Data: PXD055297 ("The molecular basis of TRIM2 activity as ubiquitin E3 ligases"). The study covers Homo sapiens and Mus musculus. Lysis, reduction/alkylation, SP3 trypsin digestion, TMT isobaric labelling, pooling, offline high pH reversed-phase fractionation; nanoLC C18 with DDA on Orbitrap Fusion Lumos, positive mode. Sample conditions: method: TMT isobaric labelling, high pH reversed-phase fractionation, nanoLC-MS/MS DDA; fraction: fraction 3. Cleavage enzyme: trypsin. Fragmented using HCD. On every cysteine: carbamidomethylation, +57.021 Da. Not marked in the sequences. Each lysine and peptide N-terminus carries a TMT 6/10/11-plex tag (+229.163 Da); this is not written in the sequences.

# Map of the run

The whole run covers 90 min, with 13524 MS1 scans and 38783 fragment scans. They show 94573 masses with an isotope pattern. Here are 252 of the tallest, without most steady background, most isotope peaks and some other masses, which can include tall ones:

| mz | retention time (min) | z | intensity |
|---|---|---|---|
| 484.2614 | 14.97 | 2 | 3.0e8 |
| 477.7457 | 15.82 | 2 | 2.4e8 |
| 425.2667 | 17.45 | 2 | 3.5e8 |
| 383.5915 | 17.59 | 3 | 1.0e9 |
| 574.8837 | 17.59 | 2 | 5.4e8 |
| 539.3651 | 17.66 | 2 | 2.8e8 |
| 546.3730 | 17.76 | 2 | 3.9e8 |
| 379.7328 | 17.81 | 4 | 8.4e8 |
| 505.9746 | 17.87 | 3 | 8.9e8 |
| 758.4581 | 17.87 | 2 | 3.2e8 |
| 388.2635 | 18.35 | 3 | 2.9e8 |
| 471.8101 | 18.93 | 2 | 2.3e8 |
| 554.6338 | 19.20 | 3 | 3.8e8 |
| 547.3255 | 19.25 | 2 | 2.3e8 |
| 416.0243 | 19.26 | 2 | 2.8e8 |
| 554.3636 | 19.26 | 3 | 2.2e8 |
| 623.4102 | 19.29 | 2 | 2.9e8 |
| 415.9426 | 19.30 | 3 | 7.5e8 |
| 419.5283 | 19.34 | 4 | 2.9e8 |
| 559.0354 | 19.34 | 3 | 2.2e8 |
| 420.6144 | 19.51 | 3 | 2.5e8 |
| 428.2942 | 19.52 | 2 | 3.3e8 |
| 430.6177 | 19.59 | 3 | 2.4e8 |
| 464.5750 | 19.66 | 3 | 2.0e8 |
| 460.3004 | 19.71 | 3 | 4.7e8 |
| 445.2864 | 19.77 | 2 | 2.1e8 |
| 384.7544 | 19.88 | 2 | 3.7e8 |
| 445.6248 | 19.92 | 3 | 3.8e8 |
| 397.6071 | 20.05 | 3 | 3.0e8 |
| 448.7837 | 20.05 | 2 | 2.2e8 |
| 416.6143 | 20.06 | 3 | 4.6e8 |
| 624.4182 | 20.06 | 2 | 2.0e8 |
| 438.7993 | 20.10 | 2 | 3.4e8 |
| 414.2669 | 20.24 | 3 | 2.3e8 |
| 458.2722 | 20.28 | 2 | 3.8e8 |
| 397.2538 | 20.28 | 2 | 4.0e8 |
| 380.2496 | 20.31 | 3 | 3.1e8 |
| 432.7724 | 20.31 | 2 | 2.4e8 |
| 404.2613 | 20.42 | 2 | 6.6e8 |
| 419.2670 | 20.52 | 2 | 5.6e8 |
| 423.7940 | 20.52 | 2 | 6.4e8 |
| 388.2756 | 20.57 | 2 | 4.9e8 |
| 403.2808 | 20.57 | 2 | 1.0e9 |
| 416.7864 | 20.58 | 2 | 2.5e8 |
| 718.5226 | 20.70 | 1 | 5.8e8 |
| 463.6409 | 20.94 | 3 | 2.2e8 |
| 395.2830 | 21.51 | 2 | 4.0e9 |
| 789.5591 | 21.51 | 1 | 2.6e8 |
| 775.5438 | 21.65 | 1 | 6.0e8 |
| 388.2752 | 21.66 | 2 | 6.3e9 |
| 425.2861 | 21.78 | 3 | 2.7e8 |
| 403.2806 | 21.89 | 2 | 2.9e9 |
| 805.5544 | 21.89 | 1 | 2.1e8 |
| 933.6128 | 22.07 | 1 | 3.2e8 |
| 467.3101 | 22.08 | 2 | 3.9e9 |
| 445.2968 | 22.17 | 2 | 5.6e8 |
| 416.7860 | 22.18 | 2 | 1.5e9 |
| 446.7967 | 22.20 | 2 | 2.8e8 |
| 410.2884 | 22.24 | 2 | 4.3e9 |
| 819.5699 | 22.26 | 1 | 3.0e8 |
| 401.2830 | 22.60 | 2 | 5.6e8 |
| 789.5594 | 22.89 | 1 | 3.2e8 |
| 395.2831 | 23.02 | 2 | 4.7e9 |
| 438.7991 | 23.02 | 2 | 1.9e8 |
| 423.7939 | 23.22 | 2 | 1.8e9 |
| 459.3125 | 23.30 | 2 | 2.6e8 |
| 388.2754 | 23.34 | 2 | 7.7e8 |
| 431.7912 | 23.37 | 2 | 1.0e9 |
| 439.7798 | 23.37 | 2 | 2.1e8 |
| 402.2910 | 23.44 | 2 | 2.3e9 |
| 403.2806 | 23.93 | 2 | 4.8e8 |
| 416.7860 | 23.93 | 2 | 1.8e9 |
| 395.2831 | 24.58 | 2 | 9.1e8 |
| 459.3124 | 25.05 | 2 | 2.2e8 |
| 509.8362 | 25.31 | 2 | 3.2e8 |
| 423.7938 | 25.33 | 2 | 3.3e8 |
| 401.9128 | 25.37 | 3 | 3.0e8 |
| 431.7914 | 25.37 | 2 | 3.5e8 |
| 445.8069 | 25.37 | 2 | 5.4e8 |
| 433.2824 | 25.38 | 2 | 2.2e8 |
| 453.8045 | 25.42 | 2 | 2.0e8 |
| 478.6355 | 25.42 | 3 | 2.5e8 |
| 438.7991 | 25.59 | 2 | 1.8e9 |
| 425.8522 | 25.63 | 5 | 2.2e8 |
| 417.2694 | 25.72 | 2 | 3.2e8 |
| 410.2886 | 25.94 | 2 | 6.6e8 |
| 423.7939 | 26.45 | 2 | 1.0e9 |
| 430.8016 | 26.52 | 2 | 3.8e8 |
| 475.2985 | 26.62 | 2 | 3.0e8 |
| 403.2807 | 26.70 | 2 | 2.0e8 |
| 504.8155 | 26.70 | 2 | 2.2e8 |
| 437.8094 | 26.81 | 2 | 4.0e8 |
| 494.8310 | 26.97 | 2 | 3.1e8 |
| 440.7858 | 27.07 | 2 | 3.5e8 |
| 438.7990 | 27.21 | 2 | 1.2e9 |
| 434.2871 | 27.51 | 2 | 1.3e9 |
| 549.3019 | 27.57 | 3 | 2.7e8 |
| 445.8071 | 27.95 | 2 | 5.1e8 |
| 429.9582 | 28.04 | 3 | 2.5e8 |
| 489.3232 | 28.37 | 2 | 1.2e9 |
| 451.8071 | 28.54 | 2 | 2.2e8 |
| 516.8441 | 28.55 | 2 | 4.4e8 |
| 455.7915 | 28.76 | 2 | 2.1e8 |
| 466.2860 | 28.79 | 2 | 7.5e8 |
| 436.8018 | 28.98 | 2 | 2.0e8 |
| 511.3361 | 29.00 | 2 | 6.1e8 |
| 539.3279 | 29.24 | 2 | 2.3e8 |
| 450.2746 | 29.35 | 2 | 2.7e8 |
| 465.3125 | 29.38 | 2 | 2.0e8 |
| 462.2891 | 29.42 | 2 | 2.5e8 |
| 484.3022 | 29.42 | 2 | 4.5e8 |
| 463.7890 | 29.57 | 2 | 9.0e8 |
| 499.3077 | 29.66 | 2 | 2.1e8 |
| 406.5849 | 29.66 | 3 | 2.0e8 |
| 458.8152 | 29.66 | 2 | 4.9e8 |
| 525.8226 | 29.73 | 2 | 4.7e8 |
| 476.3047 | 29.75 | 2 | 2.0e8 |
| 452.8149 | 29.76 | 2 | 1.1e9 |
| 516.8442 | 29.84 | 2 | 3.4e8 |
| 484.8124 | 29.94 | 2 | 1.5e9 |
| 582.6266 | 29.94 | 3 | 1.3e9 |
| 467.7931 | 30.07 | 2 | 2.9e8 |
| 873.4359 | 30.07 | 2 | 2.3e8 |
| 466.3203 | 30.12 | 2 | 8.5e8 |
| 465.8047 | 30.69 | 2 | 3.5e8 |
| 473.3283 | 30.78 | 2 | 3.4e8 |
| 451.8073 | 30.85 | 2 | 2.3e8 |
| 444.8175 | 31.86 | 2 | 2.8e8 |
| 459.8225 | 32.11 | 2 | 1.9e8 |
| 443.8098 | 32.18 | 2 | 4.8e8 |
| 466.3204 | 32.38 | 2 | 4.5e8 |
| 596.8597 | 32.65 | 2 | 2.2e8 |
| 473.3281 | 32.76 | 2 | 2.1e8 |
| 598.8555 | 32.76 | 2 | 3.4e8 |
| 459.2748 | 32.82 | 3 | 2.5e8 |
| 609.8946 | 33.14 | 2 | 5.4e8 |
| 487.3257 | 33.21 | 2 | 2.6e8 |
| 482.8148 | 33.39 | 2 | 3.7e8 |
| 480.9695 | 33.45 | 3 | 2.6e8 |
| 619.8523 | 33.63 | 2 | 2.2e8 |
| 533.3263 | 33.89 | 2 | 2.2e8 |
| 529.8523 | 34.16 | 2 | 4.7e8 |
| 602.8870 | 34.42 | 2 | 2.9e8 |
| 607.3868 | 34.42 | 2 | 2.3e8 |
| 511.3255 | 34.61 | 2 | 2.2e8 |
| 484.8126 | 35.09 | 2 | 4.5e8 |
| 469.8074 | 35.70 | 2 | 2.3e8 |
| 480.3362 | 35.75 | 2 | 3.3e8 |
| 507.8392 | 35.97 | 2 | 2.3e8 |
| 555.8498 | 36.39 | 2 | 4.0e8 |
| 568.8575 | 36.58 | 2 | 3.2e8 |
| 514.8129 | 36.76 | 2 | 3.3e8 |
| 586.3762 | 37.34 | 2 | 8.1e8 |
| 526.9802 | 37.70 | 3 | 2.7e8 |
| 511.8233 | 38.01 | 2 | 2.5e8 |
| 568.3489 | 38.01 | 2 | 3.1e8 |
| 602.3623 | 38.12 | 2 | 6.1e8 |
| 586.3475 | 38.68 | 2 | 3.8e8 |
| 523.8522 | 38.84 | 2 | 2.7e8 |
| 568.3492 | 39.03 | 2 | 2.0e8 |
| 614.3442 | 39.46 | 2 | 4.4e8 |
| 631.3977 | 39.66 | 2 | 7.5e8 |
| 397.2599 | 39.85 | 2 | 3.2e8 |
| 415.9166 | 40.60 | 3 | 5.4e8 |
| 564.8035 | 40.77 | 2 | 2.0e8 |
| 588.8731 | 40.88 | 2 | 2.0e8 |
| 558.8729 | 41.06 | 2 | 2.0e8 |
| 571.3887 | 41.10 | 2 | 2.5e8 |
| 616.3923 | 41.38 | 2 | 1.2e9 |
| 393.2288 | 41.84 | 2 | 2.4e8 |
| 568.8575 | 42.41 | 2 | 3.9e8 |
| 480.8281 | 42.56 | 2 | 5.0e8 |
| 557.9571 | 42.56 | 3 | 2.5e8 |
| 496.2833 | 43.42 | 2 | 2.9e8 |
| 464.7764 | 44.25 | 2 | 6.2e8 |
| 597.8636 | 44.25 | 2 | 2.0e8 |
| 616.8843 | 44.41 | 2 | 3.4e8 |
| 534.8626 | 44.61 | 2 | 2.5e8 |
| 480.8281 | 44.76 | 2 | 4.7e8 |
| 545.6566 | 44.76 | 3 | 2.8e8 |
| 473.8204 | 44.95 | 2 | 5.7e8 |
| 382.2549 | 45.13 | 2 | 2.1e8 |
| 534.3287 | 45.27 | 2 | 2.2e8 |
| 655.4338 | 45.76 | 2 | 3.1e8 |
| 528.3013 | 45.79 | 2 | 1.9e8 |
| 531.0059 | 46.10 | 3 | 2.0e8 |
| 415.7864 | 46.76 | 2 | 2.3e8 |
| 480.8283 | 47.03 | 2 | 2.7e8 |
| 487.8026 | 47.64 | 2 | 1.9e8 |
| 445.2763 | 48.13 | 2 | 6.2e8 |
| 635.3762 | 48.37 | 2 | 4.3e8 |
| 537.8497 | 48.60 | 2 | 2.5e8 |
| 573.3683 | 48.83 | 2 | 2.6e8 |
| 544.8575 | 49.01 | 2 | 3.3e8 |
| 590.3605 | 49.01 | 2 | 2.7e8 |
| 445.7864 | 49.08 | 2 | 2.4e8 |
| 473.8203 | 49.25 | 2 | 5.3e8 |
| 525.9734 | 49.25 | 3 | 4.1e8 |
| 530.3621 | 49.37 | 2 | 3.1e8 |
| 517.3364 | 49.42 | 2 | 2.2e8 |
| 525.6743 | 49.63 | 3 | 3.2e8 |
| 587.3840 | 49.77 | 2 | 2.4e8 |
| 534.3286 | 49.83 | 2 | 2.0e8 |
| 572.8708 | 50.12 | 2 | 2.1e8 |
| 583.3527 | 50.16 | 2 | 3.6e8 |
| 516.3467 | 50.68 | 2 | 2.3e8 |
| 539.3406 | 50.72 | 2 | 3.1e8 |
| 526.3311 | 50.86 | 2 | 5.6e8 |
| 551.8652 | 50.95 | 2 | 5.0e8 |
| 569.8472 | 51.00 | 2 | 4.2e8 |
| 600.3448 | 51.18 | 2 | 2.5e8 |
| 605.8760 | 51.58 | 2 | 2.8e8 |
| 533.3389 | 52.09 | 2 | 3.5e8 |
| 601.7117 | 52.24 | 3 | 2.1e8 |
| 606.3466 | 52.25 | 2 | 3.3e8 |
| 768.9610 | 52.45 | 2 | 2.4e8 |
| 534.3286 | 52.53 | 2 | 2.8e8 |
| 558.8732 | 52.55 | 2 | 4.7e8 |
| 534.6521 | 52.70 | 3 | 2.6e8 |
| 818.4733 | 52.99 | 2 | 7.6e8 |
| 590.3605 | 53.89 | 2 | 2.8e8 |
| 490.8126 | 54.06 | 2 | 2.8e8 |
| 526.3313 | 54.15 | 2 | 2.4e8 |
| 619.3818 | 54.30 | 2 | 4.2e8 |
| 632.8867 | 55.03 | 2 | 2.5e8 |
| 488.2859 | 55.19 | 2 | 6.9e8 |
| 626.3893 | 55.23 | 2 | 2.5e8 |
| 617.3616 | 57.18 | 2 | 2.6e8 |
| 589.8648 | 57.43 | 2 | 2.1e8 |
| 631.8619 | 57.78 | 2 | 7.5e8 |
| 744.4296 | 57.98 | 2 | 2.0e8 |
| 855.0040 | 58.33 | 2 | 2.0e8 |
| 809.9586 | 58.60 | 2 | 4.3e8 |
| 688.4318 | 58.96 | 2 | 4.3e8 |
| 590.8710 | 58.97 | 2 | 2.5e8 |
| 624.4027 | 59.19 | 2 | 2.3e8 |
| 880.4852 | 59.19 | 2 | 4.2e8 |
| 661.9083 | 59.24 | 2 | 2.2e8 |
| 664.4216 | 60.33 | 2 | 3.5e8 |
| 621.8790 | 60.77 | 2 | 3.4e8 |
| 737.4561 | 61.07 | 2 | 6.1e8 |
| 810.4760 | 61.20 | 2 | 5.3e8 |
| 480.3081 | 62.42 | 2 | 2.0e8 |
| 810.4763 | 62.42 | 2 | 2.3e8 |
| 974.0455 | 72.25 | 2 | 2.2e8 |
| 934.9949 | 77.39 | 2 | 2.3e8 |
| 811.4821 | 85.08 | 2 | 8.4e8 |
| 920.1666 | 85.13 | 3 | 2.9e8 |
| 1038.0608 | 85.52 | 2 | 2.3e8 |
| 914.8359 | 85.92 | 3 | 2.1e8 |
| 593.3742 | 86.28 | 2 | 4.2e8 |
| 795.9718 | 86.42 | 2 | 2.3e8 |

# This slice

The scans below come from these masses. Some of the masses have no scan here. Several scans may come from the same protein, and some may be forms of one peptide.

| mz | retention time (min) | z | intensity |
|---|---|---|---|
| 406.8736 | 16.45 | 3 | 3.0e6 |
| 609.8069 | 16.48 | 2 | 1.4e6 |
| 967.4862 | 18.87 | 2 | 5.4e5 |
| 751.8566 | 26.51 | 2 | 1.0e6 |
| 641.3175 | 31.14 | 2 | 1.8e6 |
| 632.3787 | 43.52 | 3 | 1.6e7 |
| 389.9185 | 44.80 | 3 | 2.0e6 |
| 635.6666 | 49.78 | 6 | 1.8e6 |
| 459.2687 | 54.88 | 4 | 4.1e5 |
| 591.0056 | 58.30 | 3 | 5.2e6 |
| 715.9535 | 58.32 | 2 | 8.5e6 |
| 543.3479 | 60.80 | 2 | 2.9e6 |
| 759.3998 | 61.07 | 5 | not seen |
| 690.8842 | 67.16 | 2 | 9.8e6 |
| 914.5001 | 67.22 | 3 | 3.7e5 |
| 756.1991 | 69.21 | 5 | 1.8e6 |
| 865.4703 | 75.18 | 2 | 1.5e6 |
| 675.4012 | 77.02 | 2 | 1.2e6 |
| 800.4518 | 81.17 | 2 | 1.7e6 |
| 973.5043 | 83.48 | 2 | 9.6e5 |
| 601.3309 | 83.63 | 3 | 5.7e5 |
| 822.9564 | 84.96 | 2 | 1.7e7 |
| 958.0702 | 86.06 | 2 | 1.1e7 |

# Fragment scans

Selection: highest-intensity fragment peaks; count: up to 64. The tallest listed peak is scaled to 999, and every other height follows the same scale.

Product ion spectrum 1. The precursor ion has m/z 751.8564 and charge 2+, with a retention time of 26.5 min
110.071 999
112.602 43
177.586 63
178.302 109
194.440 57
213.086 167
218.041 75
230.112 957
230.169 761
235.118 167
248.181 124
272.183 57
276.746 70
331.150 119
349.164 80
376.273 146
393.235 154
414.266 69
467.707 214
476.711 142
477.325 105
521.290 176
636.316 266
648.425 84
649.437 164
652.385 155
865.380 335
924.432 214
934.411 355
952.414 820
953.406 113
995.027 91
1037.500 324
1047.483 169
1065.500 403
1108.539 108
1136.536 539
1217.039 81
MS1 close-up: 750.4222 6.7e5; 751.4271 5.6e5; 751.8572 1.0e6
Assignment: YQDDNSLAHPN
ID confidence: 0.99
Peak labels:
y2	230.112
b1	393.235
b2	521.290
b3	636.316
b5	865.380
b6	952.414
b7	1065.500
b8	1136.536
y2-17	213.086
b6-18	934.411
b7-18	1047.483
a7	1037.500
a8	1108.539
int HP	235.118
imm H	110.071
intact tag	230.169

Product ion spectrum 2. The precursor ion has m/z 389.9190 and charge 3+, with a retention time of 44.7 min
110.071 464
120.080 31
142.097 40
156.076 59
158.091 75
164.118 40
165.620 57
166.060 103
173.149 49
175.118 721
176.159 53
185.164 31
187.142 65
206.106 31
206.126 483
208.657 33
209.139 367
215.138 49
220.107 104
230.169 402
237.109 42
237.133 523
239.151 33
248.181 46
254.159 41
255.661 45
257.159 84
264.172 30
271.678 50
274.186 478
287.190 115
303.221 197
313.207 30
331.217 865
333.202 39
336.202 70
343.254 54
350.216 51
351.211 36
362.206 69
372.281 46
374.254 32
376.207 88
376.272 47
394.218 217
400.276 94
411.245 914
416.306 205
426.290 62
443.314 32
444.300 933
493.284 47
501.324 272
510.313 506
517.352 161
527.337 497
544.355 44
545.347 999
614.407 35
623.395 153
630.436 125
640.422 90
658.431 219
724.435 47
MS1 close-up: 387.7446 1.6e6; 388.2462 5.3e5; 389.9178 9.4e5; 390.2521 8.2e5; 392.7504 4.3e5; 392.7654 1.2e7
Assignment: TLTLVHVR
ID confidence: 0.99
Peak labels:
y1	175.118
y2	274.186
y3	411.245
y3(2+)	206.126
y4	510.313
y4(2+)	255.661
y5	623.395
b1	331.217
b2	444.300
b3	545.347
b4	658.431
y1-17	158.091
y2-17	257.159
y3-17	394.218
y4-17	493.284
b2-18	426.290
b3-18	527.337
b4-18	640.422
a1	303.221
a2	416.306
a3	517.352
a4	630.436
int LT-28	187.142
int VH-28	209.139
int LT	215.138
int VH	237.133
int VHV	336.202
int LVH	350.216
imm H	110.071
intact tag	230.169

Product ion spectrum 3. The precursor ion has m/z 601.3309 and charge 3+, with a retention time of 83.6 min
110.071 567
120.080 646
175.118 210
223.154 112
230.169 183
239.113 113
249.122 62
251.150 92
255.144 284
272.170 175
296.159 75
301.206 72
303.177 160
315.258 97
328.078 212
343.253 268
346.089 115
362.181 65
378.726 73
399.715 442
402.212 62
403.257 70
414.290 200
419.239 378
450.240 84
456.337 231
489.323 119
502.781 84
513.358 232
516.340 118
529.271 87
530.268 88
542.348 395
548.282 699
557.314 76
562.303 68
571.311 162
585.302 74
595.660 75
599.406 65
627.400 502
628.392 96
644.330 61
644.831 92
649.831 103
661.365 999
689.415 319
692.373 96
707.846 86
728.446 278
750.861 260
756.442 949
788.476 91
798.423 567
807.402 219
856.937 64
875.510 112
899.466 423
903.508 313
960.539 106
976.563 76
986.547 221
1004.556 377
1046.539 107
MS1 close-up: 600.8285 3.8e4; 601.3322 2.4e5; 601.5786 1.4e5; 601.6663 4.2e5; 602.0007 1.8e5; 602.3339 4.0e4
Assignment: LLGNEFTHLEFPR
ID confidence: 0.99
Peak labels:
y1	175.118
y2	272.170
y3	419.239
y4	548.282
y5	661.365
y6	798.423
y6(2+)	399.715
y7	899.466
y7(2+)	450.240
y8	1046.539
b1	343.253
b2	456.337
b3	513.358
b4	627.400
b5	756.442
b6	903.508
b7	1004.556
b8(2+)	571.311
b10(2+)	692.373
y2-17	255.144
y3-17	402.212
y4-18	530.268
b7-18	986.547
b8-18(2+)	562.303
a1	315.258
a4	599.406
a5	728.446
a6	875.510
a7	976.563
int HL-28	223.154
int TH	239.113
int FT	249.122
int HL	251.150
imm H	110.071
imm F	120.080
intact tag	230.169

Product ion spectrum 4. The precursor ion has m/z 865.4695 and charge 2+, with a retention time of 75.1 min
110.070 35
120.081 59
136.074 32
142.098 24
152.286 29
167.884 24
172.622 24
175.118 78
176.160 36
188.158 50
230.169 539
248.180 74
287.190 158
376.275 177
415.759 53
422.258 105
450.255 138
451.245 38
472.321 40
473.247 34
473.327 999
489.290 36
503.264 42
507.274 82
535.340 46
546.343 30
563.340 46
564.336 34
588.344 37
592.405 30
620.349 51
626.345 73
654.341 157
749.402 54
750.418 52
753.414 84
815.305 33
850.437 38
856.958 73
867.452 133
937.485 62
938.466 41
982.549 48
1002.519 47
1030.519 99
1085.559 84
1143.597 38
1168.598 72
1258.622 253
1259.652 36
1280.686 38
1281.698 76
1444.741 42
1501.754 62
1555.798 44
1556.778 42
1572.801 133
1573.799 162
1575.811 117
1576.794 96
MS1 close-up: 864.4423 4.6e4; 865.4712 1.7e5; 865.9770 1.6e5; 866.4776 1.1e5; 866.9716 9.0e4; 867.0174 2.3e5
Assignment: GYLGETSFISIGTR
ID confidence: 0.99
Peak labels:
y1	175.118
y12	1280.686
b1	287.190
b2	450.255
b3	563.340
b4	620.349
b5	749.402
b6	850.437
b7	937.485
b13	1555.798
a2	422.258
a3	535.340
parent-17(2+)	856.958
imm F	120.081
imm Y	136.074
intact tag	230.169

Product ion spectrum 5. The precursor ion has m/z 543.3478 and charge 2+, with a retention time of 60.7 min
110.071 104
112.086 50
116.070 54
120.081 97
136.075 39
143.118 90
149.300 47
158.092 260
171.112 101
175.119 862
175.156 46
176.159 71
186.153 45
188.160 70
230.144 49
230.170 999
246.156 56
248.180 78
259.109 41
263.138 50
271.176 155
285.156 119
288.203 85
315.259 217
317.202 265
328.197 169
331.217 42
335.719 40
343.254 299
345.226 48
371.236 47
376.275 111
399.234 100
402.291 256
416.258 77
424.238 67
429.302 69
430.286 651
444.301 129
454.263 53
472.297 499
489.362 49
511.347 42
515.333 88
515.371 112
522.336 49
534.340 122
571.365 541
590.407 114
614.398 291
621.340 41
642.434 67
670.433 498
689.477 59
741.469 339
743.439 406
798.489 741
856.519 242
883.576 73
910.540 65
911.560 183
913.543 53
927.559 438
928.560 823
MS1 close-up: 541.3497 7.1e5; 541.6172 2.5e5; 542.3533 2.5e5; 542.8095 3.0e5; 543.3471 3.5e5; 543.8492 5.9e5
Assignment: LEVVAGLR
ID confidence: 0.99
Peak labels:
y1	175.119
y2	288.203
y3	345.226
y4	416.258
y5	515.333
y6	614.398
y7	743.439
b1	343.254
b2	472.297
b3	571.365
b4	670.433
b5	741.469
b6	798.489
y1-17	158.092
y2-17	271.176
y3-17	328.197
y4-17	399.234
a1	315.259
a2	444.301
a4	642.434
parent-18(2+)	534.340
int VA-28	143.118
int VA	171.112
imm R-17	112.086
intact tag	230.170

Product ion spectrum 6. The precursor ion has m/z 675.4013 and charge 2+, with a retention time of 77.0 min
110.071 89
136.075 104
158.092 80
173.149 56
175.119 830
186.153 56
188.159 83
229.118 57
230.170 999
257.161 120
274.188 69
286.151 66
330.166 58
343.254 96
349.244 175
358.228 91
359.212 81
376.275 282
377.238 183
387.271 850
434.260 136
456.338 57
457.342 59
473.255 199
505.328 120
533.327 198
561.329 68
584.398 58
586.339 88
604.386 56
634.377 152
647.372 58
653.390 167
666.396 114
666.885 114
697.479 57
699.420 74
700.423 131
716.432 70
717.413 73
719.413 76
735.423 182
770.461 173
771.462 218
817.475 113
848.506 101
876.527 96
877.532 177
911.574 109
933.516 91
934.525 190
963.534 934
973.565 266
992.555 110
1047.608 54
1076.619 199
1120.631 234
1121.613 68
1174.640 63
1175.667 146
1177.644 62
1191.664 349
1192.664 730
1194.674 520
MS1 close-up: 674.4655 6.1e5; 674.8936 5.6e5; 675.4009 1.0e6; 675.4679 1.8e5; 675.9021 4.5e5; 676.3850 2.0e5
Assignment: FGVTTLDIVR
ID confidence: 0.99
Peak labels:
y1	175.119
y2	274.188
y3	387.271
y6	716.432
y7	817.475
y9	973.565
b1	377.238
b2	434.260
b3	533.327
b4	634.377
b5	735.423
b6	848.506
b7	963.534
b8	1076.619
y1-17	158.092
y2-17	257.161
b5-18	717.413
a1	349.244
a3	505.328
parent-18(2+)	666.396
parent-17(2+)	666.885
int LD	229.118
int TLD	330.166
intact tag	230.170

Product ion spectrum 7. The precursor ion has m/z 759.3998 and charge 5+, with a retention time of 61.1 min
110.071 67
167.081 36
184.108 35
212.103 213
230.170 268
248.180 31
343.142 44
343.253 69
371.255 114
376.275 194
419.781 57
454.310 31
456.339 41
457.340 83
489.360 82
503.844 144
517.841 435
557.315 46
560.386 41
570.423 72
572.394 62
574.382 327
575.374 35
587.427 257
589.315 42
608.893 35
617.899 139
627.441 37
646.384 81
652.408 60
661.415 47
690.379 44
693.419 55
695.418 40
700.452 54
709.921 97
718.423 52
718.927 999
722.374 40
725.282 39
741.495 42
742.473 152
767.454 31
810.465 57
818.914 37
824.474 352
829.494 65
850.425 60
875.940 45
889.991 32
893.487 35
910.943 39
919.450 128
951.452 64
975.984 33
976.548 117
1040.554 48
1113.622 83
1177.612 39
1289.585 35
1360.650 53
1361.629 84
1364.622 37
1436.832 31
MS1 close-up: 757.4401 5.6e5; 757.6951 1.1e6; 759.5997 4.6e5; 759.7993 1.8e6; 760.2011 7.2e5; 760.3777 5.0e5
Assignment: KPGPPVLSSDPNMLSNEEAGHHFEQM[+15.9949]LK
ID confidence: 0.99
Peak labels:
y1	376.275
y2	489.360
y5	893.487
y6	1040.554
y7	1177.612
y7(2+)	589.315
y14(2+)	951.452
b1	587.427
b3	741.495
b3(2+)	371.255
b4(2+)	419.781
b6(2+)	517.841
b7(2+)	574.382
b8(2+)	617.899
b9(2+)	661.415
b10(2+)	718.927
b11(2+)	767.454
b12(2+)	824.474
b13(2+)	889.991
y3-64	572.394
y4-64	700.452
y5-64	829.494
y7-64	1113.622
y7-64(2+)	557.315
y14-64(2+)	919.450
b8-18(2+)	608.893
b9-18(2+)	652.408
b10-18(2+)	709.921
int PN-28	184.108
int PN	212.103
int PNM	343.142
imm H	110.071
intact tag	230.170

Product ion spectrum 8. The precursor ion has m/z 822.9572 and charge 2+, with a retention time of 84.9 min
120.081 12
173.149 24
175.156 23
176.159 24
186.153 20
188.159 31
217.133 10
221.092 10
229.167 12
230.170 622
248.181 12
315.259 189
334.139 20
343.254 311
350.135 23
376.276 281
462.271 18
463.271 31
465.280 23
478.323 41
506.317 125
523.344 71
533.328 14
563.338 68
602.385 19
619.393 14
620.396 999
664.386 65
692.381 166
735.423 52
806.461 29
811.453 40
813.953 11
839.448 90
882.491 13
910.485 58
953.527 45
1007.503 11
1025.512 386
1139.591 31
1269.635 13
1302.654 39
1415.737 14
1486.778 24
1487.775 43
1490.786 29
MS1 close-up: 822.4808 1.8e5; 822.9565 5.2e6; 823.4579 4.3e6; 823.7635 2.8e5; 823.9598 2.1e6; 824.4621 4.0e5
Assignment: LYGEFADPFK
ID confidence: 0.99
Peak labels:
y1	376.276
y2	523.344
y3	620.396
y4	735.423
y5	806.461
y6	953.527
y8	1139.591
y9	1302.654
b1	343.254
b2	506.317
b3	563.338
b4	692.381
b5	839.448
b6	910.485
b7	1025.512
b9	1269.635
y3-18	602.385
b7-18	1007.503
a1	315.259
a2	478.323
a4	664.386
a5	811.453
a6	882.491
parent-18(2+)	813.953
int YG	221.092
int GEF	334.139
int YGE	350.135
imm F	120.081
intact tag	230.170

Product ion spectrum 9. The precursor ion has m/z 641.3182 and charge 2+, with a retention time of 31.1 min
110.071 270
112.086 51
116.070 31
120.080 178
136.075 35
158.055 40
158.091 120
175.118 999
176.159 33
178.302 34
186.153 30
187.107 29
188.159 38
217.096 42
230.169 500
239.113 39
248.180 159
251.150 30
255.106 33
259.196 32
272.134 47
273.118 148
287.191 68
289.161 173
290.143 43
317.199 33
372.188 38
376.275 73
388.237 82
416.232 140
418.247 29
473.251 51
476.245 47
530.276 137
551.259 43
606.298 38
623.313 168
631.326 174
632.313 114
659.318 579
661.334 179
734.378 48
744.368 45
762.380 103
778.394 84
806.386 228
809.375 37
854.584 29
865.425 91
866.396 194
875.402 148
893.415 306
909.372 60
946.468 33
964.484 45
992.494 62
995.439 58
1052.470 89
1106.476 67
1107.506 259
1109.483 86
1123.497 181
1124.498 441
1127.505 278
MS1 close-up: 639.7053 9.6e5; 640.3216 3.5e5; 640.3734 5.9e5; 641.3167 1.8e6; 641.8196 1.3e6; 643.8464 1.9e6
Assignment: GEGGEFSVDR
ID confidence: 0.99
Peak labels:
y1	175.118
y2	290.143
y4	476.245
y5	623.313
y7	809.375
y8	866.396
y9	995.439
b1	287.191
b2	416.232
b3	473.251
b4	530.276
b5	659.318
b6	806.386
b7	893.415
b8	992.494
b9	1107.506
y1-17	158.091
y2-18	272.134
y2-17	273.118
y3-17	372.188
b7-18	875.402
a1	259.196
a2	388.237
a5	631.326
a6	778.394
a7	865.425
a8	964.484
parent-18(2+)	632.313
int SV	187.107
imm R-17	112.086
imm F	120.080
intact tag	230.169

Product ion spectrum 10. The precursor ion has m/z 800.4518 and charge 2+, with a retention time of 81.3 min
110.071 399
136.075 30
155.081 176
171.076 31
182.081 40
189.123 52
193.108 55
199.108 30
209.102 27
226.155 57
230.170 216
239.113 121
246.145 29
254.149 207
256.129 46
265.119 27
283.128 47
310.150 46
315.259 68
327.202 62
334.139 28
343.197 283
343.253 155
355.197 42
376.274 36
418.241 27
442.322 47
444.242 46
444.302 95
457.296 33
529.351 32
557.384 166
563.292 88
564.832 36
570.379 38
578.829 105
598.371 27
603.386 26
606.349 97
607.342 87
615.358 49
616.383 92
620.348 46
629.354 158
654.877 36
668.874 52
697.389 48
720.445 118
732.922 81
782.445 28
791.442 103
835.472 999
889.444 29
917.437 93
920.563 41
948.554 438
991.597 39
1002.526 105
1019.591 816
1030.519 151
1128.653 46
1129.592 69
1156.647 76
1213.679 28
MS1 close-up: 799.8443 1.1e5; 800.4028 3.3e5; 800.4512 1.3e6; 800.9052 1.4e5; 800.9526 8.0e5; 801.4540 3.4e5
Assignment: LTLYDIAHTPGVA
ID confidence: 0.99
Peak labels:
y2	189.123
y3	246.145
y4	343.197
y5	444.242
b1	343.253
b2	444.302
b3	557.384
b4	720.445
b5	835.472
b6	948.554
b7	1019.591
b8	1156.647
b8(2+)	578.829
b9(2+)	629.354
y6-18	563.292
b9-18(2+)	620.348
b10-18(2+)	668.874
b11-18(2+)	697.389
a1	315.259
a6	920.563
a7	991.597
a8	1128.653
parent-18(2+)	791.442
int PG	155.081
int TP	199.108
int AH	209.102
int HT	239.113
int PGV	254.149
int TPG	256.129
int AHT	310.150
int TPGV	355.197
imm H	110.071
imm Y	136.075
intact tag	230.170

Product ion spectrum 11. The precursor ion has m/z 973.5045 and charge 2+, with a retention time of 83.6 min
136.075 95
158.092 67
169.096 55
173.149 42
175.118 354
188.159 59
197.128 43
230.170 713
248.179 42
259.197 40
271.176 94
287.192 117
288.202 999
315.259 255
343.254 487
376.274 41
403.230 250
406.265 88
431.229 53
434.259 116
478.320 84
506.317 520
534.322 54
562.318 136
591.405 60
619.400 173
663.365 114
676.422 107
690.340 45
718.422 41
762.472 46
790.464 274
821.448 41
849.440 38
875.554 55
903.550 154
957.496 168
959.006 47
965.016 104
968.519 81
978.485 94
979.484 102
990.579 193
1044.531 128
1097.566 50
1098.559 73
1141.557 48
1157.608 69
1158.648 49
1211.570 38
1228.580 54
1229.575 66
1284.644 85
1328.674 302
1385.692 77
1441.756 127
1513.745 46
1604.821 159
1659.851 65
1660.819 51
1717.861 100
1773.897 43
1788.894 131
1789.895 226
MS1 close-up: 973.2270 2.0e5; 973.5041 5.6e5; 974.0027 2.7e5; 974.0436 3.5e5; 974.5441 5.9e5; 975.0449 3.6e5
Assignment: GFQTWEYSPVYAIR
ID confidence: 0.99
Peak labels:
y1	175.118
y2	288.202
y6	718.422
y7(2+)	403.230
y8	968.519
y9	1097.566
b1	287.192
b2	434.259
b3	562.318
b4	663.365
b5	849.440
b6	978.485
b7	1141.557
b8	1228.580
y1-17	158.092
y2-17	271.176
a1	259.197
a2	406.265
a3	534.322
a5	821.448
int PVYA	431.229
imm Y	136.075
intact tag	230.170
b6 13C	979.484
b8 13C	1229.575
Further peaks fit a co-eluting peptide: LYIGNLSPAVTADDLR, charge 2, m/z 974.04; its peaks: b2 506.317, b3 619.400, b4 676.422, y6 690.340, b5 790.464, b6 903.550, y9 957.496, b7 990.579, y10 1044.531, y11 1157.608, y13 1328.674, y14 1441.756, y15 1604.821

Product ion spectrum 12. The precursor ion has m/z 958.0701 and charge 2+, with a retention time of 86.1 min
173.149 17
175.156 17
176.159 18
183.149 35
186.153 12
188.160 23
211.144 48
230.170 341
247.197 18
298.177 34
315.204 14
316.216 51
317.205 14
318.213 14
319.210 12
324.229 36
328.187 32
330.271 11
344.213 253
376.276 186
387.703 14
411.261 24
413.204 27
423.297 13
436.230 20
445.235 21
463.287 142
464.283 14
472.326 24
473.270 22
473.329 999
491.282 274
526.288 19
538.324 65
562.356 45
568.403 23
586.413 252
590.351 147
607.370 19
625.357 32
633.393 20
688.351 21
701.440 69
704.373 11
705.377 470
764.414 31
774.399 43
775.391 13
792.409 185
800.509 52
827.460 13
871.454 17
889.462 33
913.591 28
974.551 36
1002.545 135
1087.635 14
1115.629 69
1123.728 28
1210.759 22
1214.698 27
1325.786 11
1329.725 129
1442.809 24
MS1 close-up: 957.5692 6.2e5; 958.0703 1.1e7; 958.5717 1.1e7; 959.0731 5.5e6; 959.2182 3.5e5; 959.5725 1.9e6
Assignment: NFVDSPIIVDIPK
ID confidence: 0.99
Peak labels:
y1	376.276
y2	473.329
y3	586.413
y4	701.440
y5	800.509
y6	913.591
y8	1123.728
y9	1210.759
y10	1325.786
b1	344.213
b2	491.282
b3	590.351
b4	705.377
b5	792.409
b6	889.462
b7	1002.545
b8	1115.629
b9	1214.698
b10	1329.725
b11	1442.809
y3-18	568.403
b2-18	473.270
b4-17	688.351
b5-18	774.399
b6-18	871.454
a1	316.216
a2	463.287
a3	562.356
a5	764.414
a7	974.551
a8	1087.635
int PI-28	183.149
int PI	211.144
int SPI	298.177
int PII	324.229
int IVD	328.187
int SPII	411.261
int DSPI	413.204
int PIIV	423.297
int PIIVD	538.324
intact tag	230.170

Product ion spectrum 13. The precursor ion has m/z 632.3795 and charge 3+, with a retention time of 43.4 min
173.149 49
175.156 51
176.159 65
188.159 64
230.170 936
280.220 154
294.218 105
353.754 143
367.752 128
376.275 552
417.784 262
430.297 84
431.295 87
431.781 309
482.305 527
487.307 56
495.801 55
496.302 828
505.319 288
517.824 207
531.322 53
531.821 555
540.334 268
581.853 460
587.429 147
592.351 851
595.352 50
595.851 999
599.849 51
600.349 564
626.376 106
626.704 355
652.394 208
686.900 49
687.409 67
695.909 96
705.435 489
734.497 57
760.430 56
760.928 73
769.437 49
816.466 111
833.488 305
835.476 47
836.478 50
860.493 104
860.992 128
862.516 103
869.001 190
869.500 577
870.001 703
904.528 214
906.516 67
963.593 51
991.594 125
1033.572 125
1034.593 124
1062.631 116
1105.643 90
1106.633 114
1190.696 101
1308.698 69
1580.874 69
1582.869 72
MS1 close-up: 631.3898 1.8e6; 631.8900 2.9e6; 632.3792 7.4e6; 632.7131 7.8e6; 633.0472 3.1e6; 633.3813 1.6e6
Assignment: KFQEAQLSEK
ID confidence: 0.99
Peak labels:
y1	376.275
y2	505.319
y3	592.351
y4	705.435
y5	833.488
y6	904.528
y7	1033.572
y9	1308.698
b1	587.429
b1(2+)	294.218
b2	734.497
b2(2+)	367.752
b3(2+)	431.781
b4	991.594
b4(2+)	496.302
b5	1062.631
b5(2+)	531.821
b6	1190.696
b6(2+)	595.851
b7(2+)	652.394
b8(2+)	695.909
b9(2+)	760.430
y2-18	487.307
y5-17	816.466
b8-18(2+)	686.900
parent-18(3+)	626.376
parent-17(3+)	626.704
intact tag	230.170
b9(2+) 13C	760.928

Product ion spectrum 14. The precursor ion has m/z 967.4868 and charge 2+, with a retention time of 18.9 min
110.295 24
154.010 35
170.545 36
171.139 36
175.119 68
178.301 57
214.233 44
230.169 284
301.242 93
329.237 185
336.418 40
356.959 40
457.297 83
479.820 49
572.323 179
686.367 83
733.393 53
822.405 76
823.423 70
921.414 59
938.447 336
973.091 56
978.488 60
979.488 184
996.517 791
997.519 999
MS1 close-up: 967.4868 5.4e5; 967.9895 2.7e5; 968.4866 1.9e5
Assignment: VQDNHDPPNQSGIQR
ID confidence: 0.65
Alternative assignments: VQDNHDPPNQSGLQR - 0.35
The sequence fits with Ile and with Leu.
Peak labels under the best match:
y1	175.119
y9	996.517
b1	329.237
b2	457.297
b3	572.323
b4	686.367
b5	823.423
b6	938.447
y9-17	979.488
b6-17	921.414
a1	301.242
intact tag	230.169

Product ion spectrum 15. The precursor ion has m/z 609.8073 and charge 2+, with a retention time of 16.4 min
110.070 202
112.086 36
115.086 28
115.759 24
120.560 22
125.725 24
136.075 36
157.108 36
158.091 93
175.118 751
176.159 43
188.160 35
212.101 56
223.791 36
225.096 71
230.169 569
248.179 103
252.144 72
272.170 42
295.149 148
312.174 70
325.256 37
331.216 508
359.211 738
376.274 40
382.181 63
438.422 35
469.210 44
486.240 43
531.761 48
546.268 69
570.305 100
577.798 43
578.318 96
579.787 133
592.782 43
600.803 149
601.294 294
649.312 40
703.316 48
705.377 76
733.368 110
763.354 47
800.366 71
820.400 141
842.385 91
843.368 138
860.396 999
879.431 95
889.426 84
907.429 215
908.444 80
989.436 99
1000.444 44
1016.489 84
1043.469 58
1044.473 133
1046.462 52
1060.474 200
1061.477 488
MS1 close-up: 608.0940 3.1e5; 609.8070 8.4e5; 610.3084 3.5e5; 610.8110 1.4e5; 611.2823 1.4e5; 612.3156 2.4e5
Assignment: EPNYSSHR
ID confidence: 0.99
Peak labels:
y1	175.118
y2	312.174
y4	486.240
y7	860.396
b1	359.211
b3	570.305
b4	733.368
b5	820.400
b6	907.429
y1-18	157.108
y1-17	158.091
y2-17	295.149
y4-17	469.210
y7-18	842.385
y7-17	843.368
b6-18	889.426
a1	331.216
a4	705.377
a6	879.431
parent-18(2+)	600.803
parent-17(2+)	601.294
int PN	212.101
int SH	225.096
imm H	110.070
imm R-17	112.086
imm Y	136.075
intact tag	230.169

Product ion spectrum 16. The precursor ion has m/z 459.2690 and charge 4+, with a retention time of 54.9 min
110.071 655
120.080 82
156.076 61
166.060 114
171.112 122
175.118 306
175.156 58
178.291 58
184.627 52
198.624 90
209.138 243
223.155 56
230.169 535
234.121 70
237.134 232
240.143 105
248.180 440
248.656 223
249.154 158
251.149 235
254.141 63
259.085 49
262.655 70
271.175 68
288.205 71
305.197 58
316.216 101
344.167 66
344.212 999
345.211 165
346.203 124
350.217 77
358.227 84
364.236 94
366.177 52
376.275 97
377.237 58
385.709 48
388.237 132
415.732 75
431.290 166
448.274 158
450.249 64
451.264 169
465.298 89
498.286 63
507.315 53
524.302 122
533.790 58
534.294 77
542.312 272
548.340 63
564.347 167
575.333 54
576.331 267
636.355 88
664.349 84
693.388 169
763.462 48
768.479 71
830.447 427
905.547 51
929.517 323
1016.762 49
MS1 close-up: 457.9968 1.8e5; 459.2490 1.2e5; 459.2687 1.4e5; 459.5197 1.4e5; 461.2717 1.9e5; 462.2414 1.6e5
Assignment: NPTILHVHELYIR
ID confidence: 0.99
Peak labels:
y1	175.118
y2	288.205
y3	451.264
y4	564.347
y5	693.388
y6	830.447
y6(2+)	415.732
y7	929.517
y8(2+)	533.790
b1	344.212
b3	542.312
b5	768.479
y2-17	271.175
b3-18	524.302
a1	316.216
int HV-28	209.138
int LH-28	223.155
int HV	237.134
int LH	251.149
int LHV	350.217
int VHE	366.177
imm H	110.071
intact tag	230.169
y8(2+) 13C	534.294

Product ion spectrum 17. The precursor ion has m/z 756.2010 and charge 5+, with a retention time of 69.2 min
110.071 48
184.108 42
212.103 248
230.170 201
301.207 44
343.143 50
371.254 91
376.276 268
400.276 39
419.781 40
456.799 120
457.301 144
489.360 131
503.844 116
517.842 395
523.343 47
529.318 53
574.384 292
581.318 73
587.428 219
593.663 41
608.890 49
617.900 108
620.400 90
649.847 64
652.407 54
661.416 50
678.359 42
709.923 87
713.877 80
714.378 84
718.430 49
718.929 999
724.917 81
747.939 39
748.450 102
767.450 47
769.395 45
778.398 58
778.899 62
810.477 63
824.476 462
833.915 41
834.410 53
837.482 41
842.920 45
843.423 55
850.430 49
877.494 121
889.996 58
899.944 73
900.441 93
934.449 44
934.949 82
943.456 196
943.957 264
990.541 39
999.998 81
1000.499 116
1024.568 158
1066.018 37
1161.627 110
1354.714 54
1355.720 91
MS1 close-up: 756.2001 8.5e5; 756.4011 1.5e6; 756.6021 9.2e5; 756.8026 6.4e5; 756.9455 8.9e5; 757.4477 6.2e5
Relative to scan 7, the neutral mass is about 15.99 Da lighter. Shared peaks include that scan's b8(2+), b9(2+), b10(2+), b11(2+), b12(2+), b13(2+), y1 and y2. Shifted by that mass, divided by the ion's charge: that scan's y5 to 877.494, y6 to 1024.568, y7 to 1161.627, y7(2+) to 581.318, y14(2+) to 943.456.
Assignment: KPGPPVLSSDPNMLSNEEAGHHFEQMLK
ID confidence: 0.99
Peak labels:
y1	376.276
y2	489.360
y3	620.400
y5	877.494
y6	1024.568
y7	1161.627
y7(2+)	581.318
y8(2+)	649.847
y9	1355.720
y9(2+)	678.359
y10(2+)	713.877
y11(2+)	778.398
y12(2+)	842.920
y13(2+)	899.944
y14(2+)	943.456
y15(2+)	999.998
b1	587.428
b3(2+)	371.254
b4(2+)	419.781
b6(2+)	517.842
b7(2+)	574.384
b8(2+)	617.900
b9(2+)	661.416
b10(2+)	718.929
b11(2+)	767.450
b12(2+)	824.476
b13(2+)	889.996
y11-18(2+)	769.395
y12-18(2+)	833.915
y12-17(2+)	834.410
y14-18(2+)	934.449
y14-17(2+)	934.949
b8-18(2+)	608.890
b9-18(2+)	652.407
b10-18(2+)	709.923
int PN-28	184.108
int PN	212.103
int PNM	343.143
imm H	110.071
intact tag	230.170
y10(2+) 13C	714.378
y11(2+) 13C	778.899
y12(2+) 13C	843.423
y13(2+) 13C	900.441
y14(2+) 13C	943.957
y15(2+) 13C	1000.499

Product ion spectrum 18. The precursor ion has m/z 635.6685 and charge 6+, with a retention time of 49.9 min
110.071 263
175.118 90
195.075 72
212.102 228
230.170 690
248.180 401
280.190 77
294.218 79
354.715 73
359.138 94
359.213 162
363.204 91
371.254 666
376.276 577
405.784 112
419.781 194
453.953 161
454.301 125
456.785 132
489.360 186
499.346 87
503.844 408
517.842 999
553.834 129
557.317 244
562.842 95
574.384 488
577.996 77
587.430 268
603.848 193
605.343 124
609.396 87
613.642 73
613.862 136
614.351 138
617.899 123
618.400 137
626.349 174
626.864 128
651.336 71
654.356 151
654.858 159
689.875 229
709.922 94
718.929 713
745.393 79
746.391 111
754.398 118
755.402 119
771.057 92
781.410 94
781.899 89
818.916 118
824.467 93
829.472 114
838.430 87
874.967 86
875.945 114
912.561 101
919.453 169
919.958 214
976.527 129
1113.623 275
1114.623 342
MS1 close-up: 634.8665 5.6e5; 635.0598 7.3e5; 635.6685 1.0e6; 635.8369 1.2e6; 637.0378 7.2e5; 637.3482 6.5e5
Against scan 7, the neutral mass is about 16.00 Da heavier. The peaks in common include that scan's b3(2+), b4(2+), b6(2+), b7(2+), b8(2+), b10(2+), y1 and y2.
Assignment: KPGPPVLSSDPNM[+15.9949]LSNEEAGHHFEQM[+15.9949]LK
ID confidence: 0.90
Peak labels:
y1	376.276
y2	489.360
b1	587.430
b1(2+)	294.218
b3(2+)	371.254
b4(2+)	419.781
b6(2+)	517.842
b7(2+)	574.384
b8(2+)	617.899
b10(2+)	718.929
y7-64	1113.623
b10-18(2+)	709.922
int PNM[+15.9949]	359.138
imm H	110.071
intact tag	230.170
b8(2+) 13C	618.400
y7-64 13C	1114.623

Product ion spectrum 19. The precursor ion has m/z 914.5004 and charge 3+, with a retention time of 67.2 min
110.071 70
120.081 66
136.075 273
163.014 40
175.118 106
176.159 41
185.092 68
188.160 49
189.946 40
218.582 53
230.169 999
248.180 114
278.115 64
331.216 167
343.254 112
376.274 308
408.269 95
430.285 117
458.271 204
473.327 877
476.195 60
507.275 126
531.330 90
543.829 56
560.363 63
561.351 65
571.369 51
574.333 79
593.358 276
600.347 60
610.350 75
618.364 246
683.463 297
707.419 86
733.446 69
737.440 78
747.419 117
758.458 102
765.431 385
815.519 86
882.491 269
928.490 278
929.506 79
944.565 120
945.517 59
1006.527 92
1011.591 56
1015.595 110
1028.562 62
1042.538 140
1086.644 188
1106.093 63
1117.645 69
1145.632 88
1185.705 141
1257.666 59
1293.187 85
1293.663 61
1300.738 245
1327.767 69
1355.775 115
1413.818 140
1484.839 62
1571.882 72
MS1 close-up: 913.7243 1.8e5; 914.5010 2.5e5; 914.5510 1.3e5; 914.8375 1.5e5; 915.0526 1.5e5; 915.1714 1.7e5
Assignment: TVTSFYNQSAIDVAAEKPSVR
ID confidence: 0.99
Peak labels:
y1	175.118
y4	458.271
y5	815.519
y5(2+)	408.269
y6	944.565
y7	1015.595
y8	1086.644
y8(2+)	543.829
y9	1185.705
y9(2+)	593.358
y10	1300.738
y11	1413.818
y11(2+)	707.419
y12	1484.839
y13	1571.882
y18(2+)	1106.093
b1	331.216
b2	430.285
b3	531.330
b4	618.364
b5	765.431
b6	928.490
b7	1042.538
b4-18	600.347
b5-18	747.419
a5	737.440
int PS	185.092
imm F	120.081
imm Y	136.075
intact tag	230.169

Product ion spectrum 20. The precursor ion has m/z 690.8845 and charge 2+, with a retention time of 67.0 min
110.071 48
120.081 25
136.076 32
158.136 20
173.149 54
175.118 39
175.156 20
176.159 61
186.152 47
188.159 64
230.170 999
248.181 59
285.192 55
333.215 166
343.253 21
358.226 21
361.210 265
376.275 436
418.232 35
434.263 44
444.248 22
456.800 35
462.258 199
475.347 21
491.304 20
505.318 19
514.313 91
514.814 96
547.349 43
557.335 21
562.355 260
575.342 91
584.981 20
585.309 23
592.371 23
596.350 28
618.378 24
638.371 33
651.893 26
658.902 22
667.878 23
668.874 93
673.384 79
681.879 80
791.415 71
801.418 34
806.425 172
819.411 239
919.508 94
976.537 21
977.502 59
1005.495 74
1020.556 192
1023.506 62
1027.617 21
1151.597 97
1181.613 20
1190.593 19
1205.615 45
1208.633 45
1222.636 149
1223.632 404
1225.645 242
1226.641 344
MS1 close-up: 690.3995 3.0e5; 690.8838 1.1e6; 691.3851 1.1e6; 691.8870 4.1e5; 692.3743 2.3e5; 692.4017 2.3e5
Assignment: MTLDEWK
ID confidence: 0.95
Peak labels:
y1	376.275
y2	562.355
y4	806.425
y5	919.508
y6	1020.556
b1	361.210
b2	462.258
b3	575.342
b5	819.411
b6	1005.495
y3-18	673.384
b2-18	444.248
b3-18	557.335
a1	333.215
a2	434.263
a3	547.349
a5	791.415
a6	977.502
parent-18(2+)	681.879
intact tag	230.170

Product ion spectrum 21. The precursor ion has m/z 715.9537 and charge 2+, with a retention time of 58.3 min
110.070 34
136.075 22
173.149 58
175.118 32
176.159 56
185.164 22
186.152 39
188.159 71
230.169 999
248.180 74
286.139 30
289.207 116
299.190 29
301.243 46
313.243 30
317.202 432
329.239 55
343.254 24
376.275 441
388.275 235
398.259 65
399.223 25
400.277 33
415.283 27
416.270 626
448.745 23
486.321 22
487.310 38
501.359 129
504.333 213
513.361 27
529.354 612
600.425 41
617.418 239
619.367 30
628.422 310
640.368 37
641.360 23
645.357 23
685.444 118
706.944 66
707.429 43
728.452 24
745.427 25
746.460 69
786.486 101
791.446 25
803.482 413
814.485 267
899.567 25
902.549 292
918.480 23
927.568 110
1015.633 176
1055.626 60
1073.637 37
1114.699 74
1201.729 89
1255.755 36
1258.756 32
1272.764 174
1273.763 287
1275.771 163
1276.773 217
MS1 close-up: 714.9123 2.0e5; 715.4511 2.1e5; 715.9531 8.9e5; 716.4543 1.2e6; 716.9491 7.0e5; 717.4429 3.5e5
Assignment: SVIVGELQK
ID confidence: 0.99
Peak labels:
y1	376.275
y2	504.333
y3	617.418
y4	746.460
y5	803.482
y6	902.549
y7	1015.633
y8	1114.699
b1	317.202
b2	416.270
b3	529.354
b4	628.422
b5	685.444
b6	814.485
b7	927.568
b8	1055.626
y2-18	486.321
y2-17	487.310
y4-18	728.452
b2-18	398.259
a1	289.207
a2	388.275
a3	501.359
a4	600.425
a6	786.486
parent-18(2+)	706.944
int VGE	286.139
int IVGE	399.223
intact tag	230.169

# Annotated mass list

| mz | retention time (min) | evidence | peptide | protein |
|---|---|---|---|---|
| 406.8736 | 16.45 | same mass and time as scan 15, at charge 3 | EPNYSSHR | Alg9 |
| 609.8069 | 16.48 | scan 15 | EPNYSSHR | Alg9 |
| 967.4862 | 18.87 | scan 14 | VQDNHDPPNQSGIQR (I or L uncertain) | Frem2 |
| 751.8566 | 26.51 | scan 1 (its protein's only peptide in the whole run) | YQDDNSLAHPN | Rsrc1 (rests on one peptide) |
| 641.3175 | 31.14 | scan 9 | GEGGEFSVDR | Serbp1 |
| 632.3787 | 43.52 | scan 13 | KFQEAQLSEK | Nup155 |
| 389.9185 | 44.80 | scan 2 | TLTLVHVR | Nup155 |
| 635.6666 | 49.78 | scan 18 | KPGPPVLSSDPNM[+15.9949]LSNEEAGHHFEQM[+15.9949]LK | Nup155 |
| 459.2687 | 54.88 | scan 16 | NPTILHVHELYIR | Bckdk |
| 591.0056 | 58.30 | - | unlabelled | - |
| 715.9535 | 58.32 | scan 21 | SVIVGELQK | Nup155 |
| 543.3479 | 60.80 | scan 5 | LEVVAGLR | Frem2 |
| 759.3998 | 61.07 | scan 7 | KPGPPVLSSDPNMLSNEEAGHHFEQM[+15.9949]LK | Nup155 |
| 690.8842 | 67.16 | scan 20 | MTLDEWK | Serbp1 (or a close relative) |
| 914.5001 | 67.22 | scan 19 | TVTSFYNQSAIDVAAEKPSVR | Bckdk |
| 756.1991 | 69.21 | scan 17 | KPGPPVLSSDPNMLSNEEAGHHFEQMLK | Nup155 |
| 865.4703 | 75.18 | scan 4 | GYLGETSFISIGTR | Frem2 |
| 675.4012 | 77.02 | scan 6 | FGVTTLDIVR | Mdh2 |
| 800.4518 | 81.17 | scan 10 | LTLYDIAHTPGVA | Mdh2 |
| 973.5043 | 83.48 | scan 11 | GFQTWEYSPVYAIR | Alg9 |
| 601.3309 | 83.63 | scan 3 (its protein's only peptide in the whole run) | LLGNEFTHLEFPR | Ppm1h (rests on one peptide) |
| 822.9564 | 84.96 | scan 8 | LYGEFADPFK | Nup155 |
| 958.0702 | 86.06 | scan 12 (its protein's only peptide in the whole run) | NFVDSPIIVDIPK | Gba1 (rests on one peptide) |

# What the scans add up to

- Scans 2, 7, 8, 13, 17, 18 and 21: 5 peptides of Nuclear pore complex protein Nup155 (Nup155, Q99P88). These scans cover residues 384-391, 766-775, 804-812, 998-1025 and 1188-1197 of its 1391 residues.
- Scans 4, 5 and 14: 3 peptides of FRAS1-related extracellular matrix protein 2 (Frem2, Q6NVD0). These scans cover residues 474-481, 663-677 and 1784-1797 of its 3160 residues.
- Scans 6 and 10: 2 peptides of Malate dehydrogenase, mitochondrial (Mdh2, P08249). These scans cover residues 53-65 and 167-176 of its 338 residues.
- Scans 9 and 20: 2 peptides of SERPINE1 mRNA-binding protein 1 (Serbp1, Q9CY58). These scans cover residues 146-155 and 287-293 of its 407 residues. 1 of the peptides could also come from a close relative.
- Scans 11 and 15: 2 peptides of Alpha-1,2-mannosyltransferase ALG9 (Alg9, Q8VDI9). These scans cover residues 99-112 and 548-555 of its 611 residues.
- Scans 16 and 19: 2 peptides of Branched-chain alpha-ketoacid dehydrogenase kinase (Bckdk, O55028). These scans cover residues 49-69 and 119-131 of its 412 residues.